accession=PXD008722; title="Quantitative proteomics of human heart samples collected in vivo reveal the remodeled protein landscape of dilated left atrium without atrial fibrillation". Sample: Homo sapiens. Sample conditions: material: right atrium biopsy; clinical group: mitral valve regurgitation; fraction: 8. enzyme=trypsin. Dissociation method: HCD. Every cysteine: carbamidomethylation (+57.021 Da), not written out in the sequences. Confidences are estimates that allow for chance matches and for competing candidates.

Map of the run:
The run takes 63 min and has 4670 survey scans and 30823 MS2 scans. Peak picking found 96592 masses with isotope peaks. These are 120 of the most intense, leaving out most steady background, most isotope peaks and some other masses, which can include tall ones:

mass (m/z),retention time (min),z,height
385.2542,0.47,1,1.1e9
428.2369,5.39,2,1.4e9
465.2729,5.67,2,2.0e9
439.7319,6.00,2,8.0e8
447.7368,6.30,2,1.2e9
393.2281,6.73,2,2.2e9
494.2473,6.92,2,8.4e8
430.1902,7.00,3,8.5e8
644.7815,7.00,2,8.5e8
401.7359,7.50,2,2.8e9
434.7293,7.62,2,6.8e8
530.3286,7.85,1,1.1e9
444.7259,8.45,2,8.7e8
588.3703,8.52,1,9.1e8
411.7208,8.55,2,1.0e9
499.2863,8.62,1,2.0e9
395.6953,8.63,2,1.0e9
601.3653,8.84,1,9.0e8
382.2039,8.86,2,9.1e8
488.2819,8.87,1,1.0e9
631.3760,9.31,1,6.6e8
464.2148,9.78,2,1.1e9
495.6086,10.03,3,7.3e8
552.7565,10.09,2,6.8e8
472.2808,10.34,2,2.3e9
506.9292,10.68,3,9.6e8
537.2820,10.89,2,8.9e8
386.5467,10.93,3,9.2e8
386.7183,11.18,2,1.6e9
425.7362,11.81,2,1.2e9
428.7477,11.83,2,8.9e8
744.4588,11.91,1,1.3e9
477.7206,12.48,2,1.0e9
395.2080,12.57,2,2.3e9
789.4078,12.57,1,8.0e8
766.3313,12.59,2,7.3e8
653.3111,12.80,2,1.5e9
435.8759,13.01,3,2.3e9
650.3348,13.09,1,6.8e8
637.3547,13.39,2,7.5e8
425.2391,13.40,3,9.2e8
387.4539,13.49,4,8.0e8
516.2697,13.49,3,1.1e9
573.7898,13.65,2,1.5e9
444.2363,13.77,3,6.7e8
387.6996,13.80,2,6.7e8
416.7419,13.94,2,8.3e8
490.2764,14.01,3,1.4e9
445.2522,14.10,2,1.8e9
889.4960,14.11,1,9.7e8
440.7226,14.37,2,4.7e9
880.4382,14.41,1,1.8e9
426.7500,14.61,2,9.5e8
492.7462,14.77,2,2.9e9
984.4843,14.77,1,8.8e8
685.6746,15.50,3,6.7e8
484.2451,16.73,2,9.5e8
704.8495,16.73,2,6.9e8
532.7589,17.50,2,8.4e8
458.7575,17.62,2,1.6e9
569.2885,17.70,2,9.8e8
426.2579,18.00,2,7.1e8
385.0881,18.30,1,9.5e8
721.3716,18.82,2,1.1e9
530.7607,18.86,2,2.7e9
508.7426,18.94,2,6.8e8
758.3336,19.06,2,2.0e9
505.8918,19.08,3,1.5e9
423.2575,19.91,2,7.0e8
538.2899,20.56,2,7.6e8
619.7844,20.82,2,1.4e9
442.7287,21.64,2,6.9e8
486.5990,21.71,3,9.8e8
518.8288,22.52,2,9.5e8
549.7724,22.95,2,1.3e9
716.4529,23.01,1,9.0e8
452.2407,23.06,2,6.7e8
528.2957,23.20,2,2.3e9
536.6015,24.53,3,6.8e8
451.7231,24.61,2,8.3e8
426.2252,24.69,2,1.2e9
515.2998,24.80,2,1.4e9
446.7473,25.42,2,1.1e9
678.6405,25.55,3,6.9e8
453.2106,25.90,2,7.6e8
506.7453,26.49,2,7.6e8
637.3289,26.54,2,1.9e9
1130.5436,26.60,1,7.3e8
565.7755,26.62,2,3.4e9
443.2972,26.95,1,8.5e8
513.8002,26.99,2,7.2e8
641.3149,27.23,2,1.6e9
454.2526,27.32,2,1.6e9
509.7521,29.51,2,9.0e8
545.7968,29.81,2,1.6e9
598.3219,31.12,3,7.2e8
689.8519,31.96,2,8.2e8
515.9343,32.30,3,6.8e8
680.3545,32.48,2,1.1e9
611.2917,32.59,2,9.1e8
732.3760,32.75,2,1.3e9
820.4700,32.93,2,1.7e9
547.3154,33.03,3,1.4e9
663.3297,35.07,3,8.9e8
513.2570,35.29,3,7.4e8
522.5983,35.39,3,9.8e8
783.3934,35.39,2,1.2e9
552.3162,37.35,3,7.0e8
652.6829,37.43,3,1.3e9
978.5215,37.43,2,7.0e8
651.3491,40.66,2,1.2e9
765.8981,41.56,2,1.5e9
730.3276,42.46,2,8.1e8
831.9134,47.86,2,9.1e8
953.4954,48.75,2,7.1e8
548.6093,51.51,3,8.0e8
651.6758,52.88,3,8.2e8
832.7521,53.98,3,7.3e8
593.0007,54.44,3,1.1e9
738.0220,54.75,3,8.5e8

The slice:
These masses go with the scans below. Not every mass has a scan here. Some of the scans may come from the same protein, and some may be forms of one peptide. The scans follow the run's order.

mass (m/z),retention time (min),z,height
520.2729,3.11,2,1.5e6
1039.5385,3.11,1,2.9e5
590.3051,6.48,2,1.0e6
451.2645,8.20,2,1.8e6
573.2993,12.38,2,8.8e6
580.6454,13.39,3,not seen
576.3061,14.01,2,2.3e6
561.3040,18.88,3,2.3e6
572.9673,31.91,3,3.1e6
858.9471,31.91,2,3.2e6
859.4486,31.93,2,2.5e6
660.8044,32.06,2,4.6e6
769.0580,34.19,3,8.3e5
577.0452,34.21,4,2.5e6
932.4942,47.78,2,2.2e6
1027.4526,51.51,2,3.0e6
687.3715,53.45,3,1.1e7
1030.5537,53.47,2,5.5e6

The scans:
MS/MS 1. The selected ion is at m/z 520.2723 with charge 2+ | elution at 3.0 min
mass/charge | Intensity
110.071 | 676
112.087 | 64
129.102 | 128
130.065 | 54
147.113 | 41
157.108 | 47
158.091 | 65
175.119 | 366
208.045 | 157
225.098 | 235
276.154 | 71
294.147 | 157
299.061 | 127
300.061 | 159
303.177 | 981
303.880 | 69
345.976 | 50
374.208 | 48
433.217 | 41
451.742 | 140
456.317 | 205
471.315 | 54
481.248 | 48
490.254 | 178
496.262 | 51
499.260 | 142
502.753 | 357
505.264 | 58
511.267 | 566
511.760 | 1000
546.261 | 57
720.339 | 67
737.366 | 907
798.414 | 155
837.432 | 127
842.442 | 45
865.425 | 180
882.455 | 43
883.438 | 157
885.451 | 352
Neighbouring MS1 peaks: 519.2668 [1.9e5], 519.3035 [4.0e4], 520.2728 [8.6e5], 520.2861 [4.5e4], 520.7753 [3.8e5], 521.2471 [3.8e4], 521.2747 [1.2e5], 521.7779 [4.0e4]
Best match: HSLRQDGAR (0.95)
Assignments:
| m/z | ion |
|---|---|
| 110.071 | H immonium |
| 112.087 | R-NH3 immonium |
| 157.108 | y1-H2O+ |
| 158.091 | y1-NH3+ |
| 175.119 | y1+ |
| 225.098 | b2+ |
| 303.177 | y3+ |
| 433.217 | b8++ |
| 451.742 | y8++ |
| 511.267 | parent-H2O++ |
| 511.760 | parent-NH3++ |
| 546.261 | y5+ |
| 720.339 | b6-NH3+ |
| 737.366 | b6+ |
| 798.414 | y7-NH3+ |
| 837.432 | a8+ |
| 865.425 | b8+ |
| 885.451 | y8-NH3+ |

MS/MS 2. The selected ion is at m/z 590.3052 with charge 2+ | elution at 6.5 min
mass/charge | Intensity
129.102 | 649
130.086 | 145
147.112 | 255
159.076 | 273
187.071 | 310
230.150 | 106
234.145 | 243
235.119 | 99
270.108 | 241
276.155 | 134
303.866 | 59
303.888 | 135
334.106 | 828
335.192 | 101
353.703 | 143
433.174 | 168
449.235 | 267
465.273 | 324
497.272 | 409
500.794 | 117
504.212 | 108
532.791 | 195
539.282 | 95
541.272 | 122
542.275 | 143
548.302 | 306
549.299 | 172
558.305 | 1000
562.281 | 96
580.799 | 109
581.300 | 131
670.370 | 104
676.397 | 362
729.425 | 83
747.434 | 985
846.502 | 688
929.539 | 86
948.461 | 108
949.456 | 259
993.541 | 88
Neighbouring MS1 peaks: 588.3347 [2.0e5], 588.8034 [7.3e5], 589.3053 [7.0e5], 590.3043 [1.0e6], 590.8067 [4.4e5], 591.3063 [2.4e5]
Best match: DAM(+15.99)VAKVNTSK (0.99)
Assignments:
| m/z | ion |
|---|---|
| 129.102 | y1-H2O+ |
| 130.086 | y1-NH3+ |
| 147.112 | y1+ |
| 159.076 | a2+ |
| 187.071 | b2+ |
| 234.145 | y2+ |
| 270.108 | b3-CH4SO+ |
| 334.106 | b3+ |
| 335.192 | y3+ |
| 433.174 | b4+ |
| 449.235 | y4+ |
| 465.273 | y9-CH4SO++ |
| 497.272 | y9++ |
| 500.794 | y10-CH4SO++ |
| 504.212 | b5+ |
| 532.791 | y10++ |
| 548.302 | y5+ |
| 558.305 | parent-CH4SO++ |
| 581.300 | parent-H2O++ |
| 676.397 | y6+ |
| 729.425 | y7-H2O+ |
| 747.434 | y7+ |
| 846.502 | y8+ |
| 929.539 | y9-CH4SO+ |
| 993.541 | y9+ |

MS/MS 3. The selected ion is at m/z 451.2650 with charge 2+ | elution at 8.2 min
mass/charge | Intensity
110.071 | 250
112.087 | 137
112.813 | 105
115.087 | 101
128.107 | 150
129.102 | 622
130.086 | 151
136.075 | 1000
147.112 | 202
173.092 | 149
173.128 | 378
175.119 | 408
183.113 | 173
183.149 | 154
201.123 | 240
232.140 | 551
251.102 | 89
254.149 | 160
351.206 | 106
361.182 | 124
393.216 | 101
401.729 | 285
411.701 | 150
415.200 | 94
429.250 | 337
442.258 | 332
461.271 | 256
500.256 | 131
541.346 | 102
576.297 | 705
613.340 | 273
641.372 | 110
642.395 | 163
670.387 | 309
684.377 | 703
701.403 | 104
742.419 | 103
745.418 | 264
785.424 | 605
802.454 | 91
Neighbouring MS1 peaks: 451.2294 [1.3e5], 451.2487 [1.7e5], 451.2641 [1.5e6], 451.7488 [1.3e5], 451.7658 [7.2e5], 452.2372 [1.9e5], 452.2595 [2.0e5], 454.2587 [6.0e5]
Best match: VTALREGR (0.99)
Assignments:
| m/z | ion |
|---|---|
| 112.087 | R-NH3 immonium |
| 173.092 | int. TA |
| 173.128 | a2+ |
| 175.119 | y1+ |
| 183.113 | b2-H2O+ |
| 201.123 | b2+ |
| 232.140 | y2+ |
| 254.149 | b3-H2O+ |
| 351.206 | y6++ |
| 361.182 | y3+ |
| 393.216 | y7-NH3++ |
| 401.729 | y7++ |
| 442.258 | parent-H2O++ |
| 500.256 | y4-NH3+ |
| 541.346 | b5+ |
| 613.340 | y5-NH3+ |
| 642.395 | a6+ |
| 670.387 | b6+ |
| 684.377 | y6-NH3+ |
| 701.403 | y6+ |
| 785.424 | y7-NH3+ |
| 802.454 | y7+ |

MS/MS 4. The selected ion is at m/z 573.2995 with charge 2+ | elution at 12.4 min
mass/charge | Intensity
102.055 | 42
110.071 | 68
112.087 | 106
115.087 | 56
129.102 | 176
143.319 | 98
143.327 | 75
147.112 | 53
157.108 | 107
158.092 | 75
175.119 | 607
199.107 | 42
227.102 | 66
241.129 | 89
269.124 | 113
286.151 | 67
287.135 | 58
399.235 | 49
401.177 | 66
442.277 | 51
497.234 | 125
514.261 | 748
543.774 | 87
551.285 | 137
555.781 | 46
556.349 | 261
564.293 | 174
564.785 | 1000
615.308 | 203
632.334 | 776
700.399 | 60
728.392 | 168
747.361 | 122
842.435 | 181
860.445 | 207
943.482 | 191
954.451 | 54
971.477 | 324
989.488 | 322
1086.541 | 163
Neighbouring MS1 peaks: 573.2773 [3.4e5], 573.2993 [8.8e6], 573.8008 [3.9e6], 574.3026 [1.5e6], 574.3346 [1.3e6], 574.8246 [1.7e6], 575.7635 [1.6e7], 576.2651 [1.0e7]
Best match: REIDTLNER (0.99)
Assignments:
| m/z | ion |
|---|---|
| 102.055 | E immonium |
| 112.087 | R-NH3 immonium |
| 157.108 | y1-H2O+ |
| 158.092 | y1-NH3+ |
| 175.119 | y1+ |
| 269.124 | b2-NH3+ |
| 286.151 | b2+ |
| 287.135 | y2-NH3+ |
| 399.235 | b3+ |
| 401.177 | y3-NH3+ |
| 497.234 | b4-NH3+ |
| 514.261 | b4+ |
| 564.293 | parent-H2O++ |
| 564.785 | parent-NH3++ |
| 615.308 | b5+ |
| 632.334 | y5+ |
| 700.399 | a6+ |
| 728.392 | b6+ |
| 747.361 | y6+ |
| 842.435 | b7+ |
| 860.445 | y7+ |
| 943.482 | a8+ |
| 954.451 | b8-NH3+ |
| 971.477 | b8+ |
| 989.488 | y8+ |

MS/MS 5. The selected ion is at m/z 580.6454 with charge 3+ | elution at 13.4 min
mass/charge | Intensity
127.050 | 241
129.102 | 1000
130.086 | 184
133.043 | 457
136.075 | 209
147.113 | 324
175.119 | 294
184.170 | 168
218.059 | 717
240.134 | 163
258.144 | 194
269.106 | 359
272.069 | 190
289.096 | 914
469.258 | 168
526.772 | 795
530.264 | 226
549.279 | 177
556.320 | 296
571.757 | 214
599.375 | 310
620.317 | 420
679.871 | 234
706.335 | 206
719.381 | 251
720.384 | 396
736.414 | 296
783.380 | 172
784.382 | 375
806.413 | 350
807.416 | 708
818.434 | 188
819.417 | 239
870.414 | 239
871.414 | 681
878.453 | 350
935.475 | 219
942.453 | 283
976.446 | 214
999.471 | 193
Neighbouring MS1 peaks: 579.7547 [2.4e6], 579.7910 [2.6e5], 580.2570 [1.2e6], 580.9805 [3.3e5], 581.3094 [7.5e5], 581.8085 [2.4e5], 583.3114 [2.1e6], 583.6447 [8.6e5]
Best match: MHLAGKTEQAKADLAR (0.60); else none of these (0.40)
Assignments:
| m/z | ion |
|---|---|
| 175.119 | y1+ |
| 269.106 | b2+ |
| 679.871 | y13++ |
| 736.414 | y14++ |
Probably co-isolated: CGASYAQVM(+15.99)R (2+), giving b2+ 218.059, b3+ 289.096, y4+ 549.279, y5+ 620.317, y6+ 783.380, y7+ 870.414

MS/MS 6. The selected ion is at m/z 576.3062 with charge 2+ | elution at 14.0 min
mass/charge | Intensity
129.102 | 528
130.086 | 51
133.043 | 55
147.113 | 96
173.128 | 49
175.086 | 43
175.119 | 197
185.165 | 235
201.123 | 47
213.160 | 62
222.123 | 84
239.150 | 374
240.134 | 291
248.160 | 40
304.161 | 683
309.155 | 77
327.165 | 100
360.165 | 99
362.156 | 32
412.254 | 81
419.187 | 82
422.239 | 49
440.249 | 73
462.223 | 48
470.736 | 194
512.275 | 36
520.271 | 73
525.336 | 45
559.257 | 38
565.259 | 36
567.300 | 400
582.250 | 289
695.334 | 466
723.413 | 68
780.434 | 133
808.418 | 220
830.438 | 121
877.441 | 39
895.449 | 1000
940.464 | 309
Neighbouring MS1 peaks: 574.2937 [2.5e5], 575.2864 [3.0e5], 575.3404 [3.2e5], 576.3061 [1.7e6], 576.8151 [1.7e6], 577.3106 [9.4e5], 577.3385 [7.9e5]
Best match: QKSILYDER (0.99)
Assignments:
| m/z | ion |
|---|---|
| 173.128 | int. SI-CO |
| 175.119 | y1+ |
| 201.123 | int. SI |
| 239.150 | b2-H2O+ |
| 240.134 | b2-NH3+ |
| 304.161 | y2+ |
| 327.165 | b3-NH3+ |
| 419.187 | y3+ |
| 440.249 | b4-NH3+ |
| 512.275 | y8++ |
| 567.300 | parent-H2O++ |
| 582.250 | y4+ |
| 695.334 | y5+ |
| 808.418 | y6+ |
| 830.438 | b7-H2O+ |
| 877.441 | y7-H2O+ |
| 895.449 | y7+ |

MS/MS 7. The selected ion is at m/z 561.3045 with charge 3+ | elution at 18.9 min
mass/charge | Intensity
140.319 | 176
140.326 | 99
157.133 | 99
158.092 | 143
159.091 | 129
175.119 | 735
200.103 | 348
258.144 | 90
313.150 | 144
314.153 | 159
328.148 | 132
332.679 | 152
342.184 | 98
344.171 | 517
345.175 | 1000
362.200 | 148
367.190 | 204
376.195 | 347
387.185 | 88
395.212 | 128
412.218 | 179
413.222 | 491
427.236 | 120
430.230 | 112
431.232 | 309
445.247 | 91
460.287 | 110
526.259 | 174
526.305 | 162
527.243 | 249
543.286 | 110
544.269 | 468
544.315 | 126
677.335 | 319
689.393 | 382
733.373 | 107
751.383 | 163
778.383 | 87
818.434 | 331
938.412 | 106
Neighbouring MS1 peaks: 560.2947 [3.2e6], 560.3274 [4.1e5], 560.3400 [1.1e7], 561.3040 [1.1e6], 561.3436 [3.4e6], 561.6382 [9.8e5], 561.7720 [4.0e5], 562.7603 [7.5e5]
Best match: LRHQESIEGATATLR (0.90)
Assignments:
| m/z | ion |
|---|---|
| 158.092 | y1-NH3+ |
| 175.119 | y1+ |
| 332.679 | b5++ |
| 345.175 | int. ATAT |
| 367.190 | b6-H2O++ |
| 376.195 | b6++ |
| 387.185 | int. SIEG |
| 460.287 | y4+ |
| 689.393 | y7+ |
| 733.373 | b6-H2O+ |
| 751.383 | b6+ |
| 818.434 | y8+ |

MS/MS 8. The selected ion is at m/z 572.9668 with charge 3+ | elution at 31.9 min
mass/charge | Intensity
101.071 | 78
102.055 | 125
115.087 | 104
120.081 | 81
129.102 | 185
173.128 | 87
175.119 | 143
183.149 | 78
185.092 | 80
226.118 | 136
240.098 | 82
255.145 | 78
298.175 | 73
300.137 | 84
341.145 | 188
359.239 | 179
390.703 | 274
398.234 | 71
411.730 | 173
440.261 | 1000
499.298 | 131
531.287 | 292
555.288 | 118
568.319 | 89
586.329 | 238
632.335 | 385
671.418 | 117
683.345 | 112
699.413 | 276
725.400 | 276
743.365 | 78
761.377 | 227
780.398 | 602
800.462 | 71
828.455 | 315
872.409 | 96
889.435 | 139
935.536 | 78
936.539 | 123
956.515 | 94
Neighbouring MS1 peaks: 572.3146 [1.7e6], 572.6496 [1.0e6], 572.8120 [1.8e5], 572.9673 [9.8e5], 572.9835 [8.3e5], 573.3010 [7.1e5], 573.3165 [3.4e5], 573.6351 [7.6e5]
Best match: TRLQSLEQETGDIAR (0.99)
Assignments:
| m/z | ion |
|---|---|
| 101.071 | Q immonium |
| 102.055 | E immonium |
| 175.119 | y1+ |
| 359.239 | y3+ |
| 499.298 | b4+ |
| 531.287 | y5+ |
| 568.319 | b5-H2O+ |
| 586.329 | b5+ |
| 632.335 | y6+ |
| 671.418 | a6+ |
| 699.413 | b6+ |
| 743.365 | y7-H2O+ |
| 761.377 | y7+ |
| 800.462 | a7+ |
| 828.455 | b7+ |
| 872.409 | y8-NH3+ |
| 889.435 | y8+ |
| 956.515 | b8+ |
Probably co-isolated: SPLKPMAPIPQDPAPR (3+), giving b2+ 185.092, b3+ 298.175, y4+ 440.261, y5+ 555.288, y6+ 683.345, b7+ 725.400, y7+ 780.398, b9+ 935.536

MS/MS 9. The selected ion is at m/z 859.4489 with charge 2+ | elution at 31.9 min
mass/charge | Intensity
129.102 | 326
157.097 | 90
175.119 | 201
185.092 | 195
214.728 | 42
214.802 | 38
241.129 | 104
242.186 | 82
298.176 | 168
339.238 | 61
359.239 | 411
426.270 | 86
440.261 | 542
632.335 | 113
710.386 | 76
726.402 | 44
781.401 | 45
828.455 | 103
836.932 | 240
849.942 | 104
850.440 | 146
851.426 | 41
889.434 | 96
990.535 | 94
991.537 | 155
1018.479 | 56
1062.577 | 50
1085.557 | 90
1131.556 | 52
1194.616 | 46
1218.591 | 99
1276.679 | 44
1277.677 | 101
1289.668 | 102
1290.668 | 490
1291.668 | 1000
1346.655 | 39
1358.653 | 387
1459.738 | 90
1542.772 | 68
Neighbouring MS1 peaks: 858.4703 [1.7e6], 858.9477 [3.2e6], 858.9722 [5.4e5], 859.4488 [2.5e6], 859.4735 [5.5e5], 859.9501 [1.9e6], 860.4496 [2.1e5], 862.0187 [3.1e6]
Best match: TRLQSLEQETGDIAR selected as M+1 (0.99)
Assignments:
| m/z | ion |
|---|---|
| 175.119 | y1+ |
| 241.129 | b2-NH3+ |
| 359.239 | y3+ |
| 632.335 | y6+ |
| 828.455 | b7+ |
| 849.942 | parent-H2O++ |
| 850.440 | parent-NH3++ |
| 889.434 | y8+ |
| 1018.479 | y9+ |
| 1085.557 | b9+ |
| 1131.556 | y10+ |
| 1218.591 | y11+ |
| 1346.655 | y12+ |
| 1358.653 | b12+ |
| 1459.738 | y13+ |
| 1542.772 | b14+ |

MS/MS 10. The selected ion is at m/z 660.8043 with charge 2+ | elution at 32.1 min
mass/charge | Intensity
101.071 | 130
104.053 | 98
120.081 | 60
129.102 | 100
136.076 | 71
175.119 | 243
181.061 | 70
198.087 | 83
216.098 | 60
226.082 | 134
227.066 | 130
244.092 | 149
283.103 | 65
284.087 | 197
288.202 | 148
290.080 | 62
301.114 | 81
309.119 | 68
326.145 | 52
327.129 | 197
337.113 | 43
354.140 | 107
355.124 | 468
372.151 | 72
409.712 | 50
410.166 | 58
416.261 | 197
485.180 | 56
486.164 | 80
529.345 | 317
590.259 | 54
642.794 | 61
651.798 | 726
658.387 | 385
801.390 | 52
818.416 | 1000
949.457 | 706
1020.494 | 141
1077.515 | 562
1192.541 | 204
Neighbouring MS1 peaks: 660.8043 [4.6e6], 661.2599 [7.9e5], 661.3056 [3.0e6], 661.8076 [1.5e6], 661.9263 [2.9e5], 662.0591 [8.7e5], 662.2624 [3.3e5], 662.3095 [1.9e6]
Best match: QDGAMCELQIR (0.99)
Assignments:
| m/z | ion |
|---|---|
| 101.071 | a1+ |
| 104.053 | M immonium |
| 175.119 | y1+ |
| 216.098 | a2+ |
| 226.082 | b2-H2O+ |
| 227.066 | b2-NH3+ |
| 244.092 | b2+ |
| 283.103 | b3-H2O+ |
| 284.087 | b3-NH3+ |
| 288.202 | y2+ |
| 290.080 | int. CE |
| 301.114 | b3+ |
| 354.140 | b4-H2O+ |
| 355.124 | b4-NH3+ |
| 372.151 | b4+ |
| 409.712 | y6++ |
| 416.261 | y3+ |
| 485.180 | b5-H2O+ |
| 486.164 | b5-NH3+ |
| 529.345 | y4+ |
| 651.798 | parent-H2O++ |
| 658.387 | y5+ |
| 801.390 | y6-NH3+ |
| 818.416 | y6+ |
| 949.457 | y7+ |
| 1020.494 | y8+ |
| 1077.515 | y9+ |
| 1192.541 | y10+ |

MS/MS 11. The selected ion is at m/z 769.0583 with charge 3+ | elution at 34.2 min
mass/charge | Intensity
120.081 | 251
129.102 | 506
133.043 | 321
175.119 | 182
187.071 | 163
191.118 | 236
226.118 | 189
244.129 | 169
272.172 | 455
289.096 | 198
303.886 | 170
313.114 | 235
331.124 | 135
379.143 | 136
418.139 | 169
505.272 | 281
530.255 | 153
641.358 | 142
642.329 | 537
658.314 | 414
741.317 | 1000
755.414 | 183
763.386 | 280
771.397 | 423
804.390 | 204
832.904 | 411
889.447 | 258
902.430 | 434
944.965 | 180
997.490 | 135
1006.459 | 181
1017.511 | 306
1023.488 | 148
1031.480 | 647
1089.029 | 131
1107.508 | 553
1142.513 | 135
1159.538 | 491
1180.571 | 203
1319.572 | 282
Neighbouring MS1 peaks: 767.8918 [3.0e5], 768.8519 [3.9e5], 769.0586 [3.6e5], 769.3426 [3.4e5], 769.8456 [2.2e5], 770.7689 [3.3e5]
Best match: KDGVQLGPSDKYDFLHTAGTR (0.99)
Assignments:
| m/z | ion |
|---|---|
| 120.081 | F immonium |
| 175.119 | y1+ |
| 226.118 | b2-H2O+ |
| 244.129 | b2+ |
| 505.272 | y5+ |
| 641.358 | b6+ |
| 642.329 | y6+ |
| 755.414 | y7+ |
| 763.386 | parent-NH3+++ |
| 804.390 | y14++ |
| 832.904 | y15++ |
| 889.447 | y16++ |
| 944.965 | y17-NH3++ |
| 997.490 | b10+ |
| 1017.511 | y9+ |
| 1089.029 | y20++ |
| 1180.571 | y10+ |
Probably co-isolated: AFCQEMLQEEPR (2+), giving y2+ 272.172, b3+ 379.143, y4+ 530.255, y5+ 658.314, y6+ 771.397, y8+ 1031.480, y9+ 1159.538, y10+ 1319.572

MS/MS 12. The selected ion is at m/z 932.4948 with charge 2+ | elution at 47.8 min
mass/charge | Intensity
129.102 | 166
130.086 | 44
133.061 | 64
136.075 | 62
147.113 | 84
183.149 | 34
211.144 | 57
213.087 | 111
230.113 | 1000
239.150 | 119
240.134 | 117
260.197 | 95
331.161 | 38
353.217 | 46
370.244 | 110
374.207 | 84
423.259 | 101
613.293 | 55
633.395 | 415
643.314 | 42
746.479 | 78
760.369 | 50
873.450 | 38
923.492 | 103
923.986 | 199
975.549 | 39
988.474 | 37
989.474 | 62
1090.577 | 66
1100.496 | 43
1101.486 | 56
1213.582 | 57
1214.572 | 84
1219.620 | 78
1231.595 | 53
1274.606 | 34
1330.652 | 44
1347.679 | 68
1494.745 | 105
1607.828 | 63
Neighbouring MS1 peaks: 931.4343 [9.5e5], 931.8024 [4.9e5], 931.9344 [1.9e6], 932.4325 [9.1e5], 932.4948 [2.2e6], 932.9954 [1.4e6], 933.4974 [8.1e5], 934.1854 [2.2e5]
Best match: QKLFQEDNDIPLYLK (0.99)
Assignments:
| m/z | ion |
|---|---|
| 129.102 | y1-H2O+ |
| 130.086 | y1-NH3+ |
| 136.075 | Y immonium |
| 147.113 | y1+ |
| 183.149 | int. IP-CO |
| 211.144 | int. IP |
| 239.150 | b2-H2O+ |
| 240.134 | b2-NH3+ |
| 260.197 | y2+ |
| 353.217 | b3-NH3+ |
| 370.244 | b3+ |
| 374.207 | int. PLY |
| 423.259 | y3+ |
| 633.395 | y5+ |
| 746.479 | y6+ |
| 923.492 | parent-H2O++ |
| 923.986 | parent-NH3++ |
| 975.549 | y8+ |
| 1090.577 | y9+ |
| 1100.496 | b9-H2O+ |
| 1101.486 | b9-NH3+ |
| 1213.582 | b10-H2O+ |
| 1214.572 | b10-NH3+ |
| 1219.620 | y10+ |
| 1231.595 | b10+ |
| 1330.652 | y11-NH3+ |
| 1347.679 | y11+ |
| 1494.745 | y12+ |
| 1607.828 | y13+ |

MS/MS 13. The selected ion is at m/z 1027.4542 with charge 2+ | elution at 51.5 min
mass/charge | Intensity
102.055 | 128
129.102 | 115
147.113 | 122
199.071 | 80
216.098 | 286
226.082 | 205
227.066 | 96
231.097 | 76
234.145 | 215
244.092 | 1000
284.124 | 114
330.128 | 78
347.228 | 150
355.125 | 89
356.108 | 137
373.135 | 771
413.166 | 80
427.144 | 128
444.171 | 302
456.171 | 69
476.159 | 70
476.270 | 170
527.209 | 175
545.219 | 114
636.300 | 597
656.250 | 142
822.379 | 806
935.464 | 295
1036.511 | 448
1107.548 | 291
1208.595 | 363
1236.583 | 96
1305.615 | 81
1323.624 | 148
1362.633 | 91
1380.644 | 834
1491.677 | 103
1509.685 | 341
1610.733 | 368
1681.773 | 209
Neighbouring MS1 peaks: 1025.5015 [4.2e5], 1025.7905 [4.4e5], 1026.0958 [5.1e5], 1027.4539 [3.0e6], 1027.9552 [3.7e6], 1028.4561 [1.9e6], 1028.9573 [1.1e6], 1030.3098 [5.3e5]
Best match: NEEATEGDTATLWCELSK (0.99)
Assignments:
| m/z | ion |
|---|---|
| 102.055 | E immonium |
| 129.102 | y1-H2O+ |
| 147.113 | y1+ |
| 216.098 | a2+ |
| 226.082 | b2-H2O+ |
| 227.066 | b2-NH3+ |
| 231.097 | int. TE |
| 234.145 | y2+ |
| 244.092 | b2+ |
| 330.128 | int. EEA |
| 347.228 | y3+ |
| 355.125 | b3-H2O+ |
| 356.108 | b3-NH3+ |
| 373.135 | b3+ |
| 427.144 | b4-NH3+ |
| 444.171 | b4+ |
| 476.159 | int. WCE |
| 476.270 | y4+ |
| 527.209 | b5-H2O+ |
| 545.219 | b5+ |
| 636.300 | y5+ |
| 656.250 | b6-H2O+ |
| 822.379 | y6+ |
| 935.464 | y7+ |
| 1036.511 | y8+ |
| 1107.548 | y9+ |
| 1208.595 | y10+ |
| 1305.615 | y11-H2O+ |
| 1323.624 | y11+ |
| 1362.633 | y12-H2O+ |
| 1380.644 | y12+ |
| 1491.677 | y13-H2O+ |
| 1509.685 | y13+ |
| 1610.733 | y14+ |
| 1681.773 | y15+ |

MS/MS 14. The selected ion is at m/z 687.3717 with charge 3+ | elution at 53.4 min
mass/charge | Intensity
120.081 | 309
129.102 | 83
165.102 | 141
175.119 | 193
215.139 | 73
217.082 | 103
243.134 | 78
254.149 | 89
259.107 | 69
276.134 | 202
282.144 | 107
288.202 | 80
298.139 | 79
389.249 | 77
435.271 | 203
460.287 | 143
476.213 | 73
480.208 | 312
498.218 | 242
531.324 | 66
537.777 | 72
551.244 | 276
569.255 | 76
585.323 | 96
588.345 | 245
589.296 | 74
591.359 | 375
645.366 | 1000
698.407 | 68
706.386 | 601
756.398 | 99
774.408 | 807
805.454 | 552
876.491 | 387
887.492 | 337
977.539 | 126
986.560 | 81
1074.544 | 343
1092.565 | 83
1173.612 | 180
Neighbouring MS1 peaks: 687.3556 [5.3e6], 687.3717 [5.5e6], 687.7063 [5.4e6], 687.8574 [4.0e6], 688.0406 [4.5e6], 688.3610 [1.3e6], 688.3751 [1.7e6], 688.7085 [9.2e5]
Best match: FQEALKDLEVLEGGAATLR (0.99)
Assignments:
| m/z | ion |
|---|---|
| 120.081 | F immonium |
| 175.119 | y1+ |
| 215.139 | int. TL |
| 243.134 | int. LE |
| 259.107 | b2-NH3+ |
| 276.134 | b2+ |
| 288.202 | y2+ |
| 389.249 | y3+ |
| 460.287 | y4+ |
| 476.213 | b4+ |
| 531.324 | y5+ |
| 537.777 | b9++ |
| 588.345 | y6+ |
| 589.296 | b5+ |
| 645.366 | y7+ |
| 756.398 | y8-H2O+ |
| 774.408 | y8+ |
| 887.492 | y9+ |
| 986.560 | y10+ |
| 1074.544 | b9+ |
| 1173.612 | b10+ |

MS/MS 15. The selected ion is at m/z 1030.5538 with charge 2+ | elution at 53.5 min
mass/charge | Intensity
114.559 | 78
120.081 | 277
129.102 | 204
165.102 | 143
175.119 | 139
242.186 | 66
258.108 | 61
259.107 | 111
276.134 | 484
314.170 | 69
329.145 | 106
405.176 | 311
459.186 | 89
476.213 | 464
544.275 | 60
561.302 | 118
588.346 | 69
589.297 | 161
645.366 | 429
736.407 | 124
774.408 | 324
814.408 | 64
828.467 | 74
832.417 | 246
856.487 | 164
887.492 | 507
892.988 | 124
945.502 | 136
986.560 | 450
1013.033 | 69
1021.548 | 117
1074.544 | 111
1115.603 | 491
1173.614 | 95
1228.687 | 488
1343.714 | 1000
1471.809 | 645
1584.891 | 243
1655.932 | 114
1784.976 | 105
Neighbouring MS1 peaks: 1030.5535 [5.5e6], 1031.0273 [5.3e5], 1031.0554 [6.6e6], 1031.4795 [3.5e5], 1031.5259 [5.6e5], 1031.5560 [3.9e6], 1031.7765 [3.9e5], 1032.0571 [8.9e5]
Same neutral mass as scan 14, at another charge and at about the same time. Recurring here: that scan's b9+, b10+, y1+, y6+, y7+, y8+, y9+ and y10+.
Best match: FQEALKDLEVLEGGAATLR (0.99)
Assignments:
| m/z | ion |
|---|---|
| 120.081 | F immonium |
| 175.119 | y1+ |
| 242.186 | int. LK |
| 258.108 | int. QE |
| 259.107 | b2-NH3+ |
| 276.134 | b2+ |
| 314.170 | int. EAL |
| 329.145 | int. QEA |
| 405.176 | b3+ |
| 459.186 | b4-NH3+ |
| 476.213 | b4+ |
| 561.302 | a5+ |
| 588.346 | y6+ |
| 589.297 | b5+ |
| 645.366 | y7+ |
| 736.407 | y14++ |
| 774.408 | y8+ |
| 814.408 | b7-H2O+ |
| 828.467 | y16++ |
| 832.417 | b7+ |
| 887.492 | y9+ |
| 892.988 | y17++ |
| 945.502 | b8+ |
| 986.560 | y10+ |
| 1021.548 | parent-H2O++ |
| 1074.544 | b9+ |
| 1115.603 | y11+ |
| 1173.614 | b10+ |
| 1228.687 | y12+ |
| 1343.714 | y13+ |
| 1471.809 | y14+ |
| 1584.891 | y15+ |
| 1655.932 | y16+ |
| 1784.976 | y17+ |

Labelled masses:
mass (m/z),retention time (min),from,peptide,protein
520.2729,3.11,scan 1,HSLRQDGAR,OBSCN
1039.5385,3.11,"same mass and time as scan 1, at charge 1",HSLRQDGAR,OBSCN
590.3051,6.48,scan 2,DAM(+15.99)VAKVNTSK,AK1
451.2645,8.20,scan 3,VTALREGR,HSPG2
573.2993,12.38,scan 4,REIDTLNER,WDR37
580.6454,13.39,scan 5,MHLAGKTEQAKADLAR (uncertain),"PDAP1, if the peptide is right"
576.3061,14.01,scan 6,QKSILYDER,PSMA2
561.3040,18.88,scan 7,LRHQESIEGATATLR,OBSCN
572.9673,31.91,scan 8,TRLQSLEQETGDIAR,OBSCN
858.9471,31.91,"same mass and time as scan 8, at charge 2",TRLQSLEQETGDIAR,OBSCN
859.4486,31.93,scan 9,TRLQSLEQETGDIAR selected as M+1,OBSCN
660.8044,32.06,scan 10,QDGAMCELQIR,OBSCN
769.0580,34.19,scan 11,KDGVQLGPSDKYDFLHTAGTR,OBSCN
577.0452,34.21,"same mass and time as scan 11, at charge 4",KDGVQLGPSDKYDFLHTAGTR,OBSCN
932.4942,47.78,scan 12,QKLFQEDNDIPLYLK,COX7A1
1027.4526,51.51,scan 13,NEEATEGDTATLWCELSK,OBSCN
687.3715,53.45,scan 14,FQEALKDLEVLEGGAATLR,OBSCN
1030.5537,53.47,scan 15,FQEALKDLEVLEGGAATLR,OBSCN

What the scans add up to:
- Scans 1, 7, 8, 9, 10, 11, 13, 14 and 15: 7 peptides of Obscurin (OBSCN, Q5VST9). These scans cover residues 2681-2701, 3187-3205, 3322-3332, 3368-3382, 3670-3678, 3722-3739 and 4072-4086 of its 7968 residues.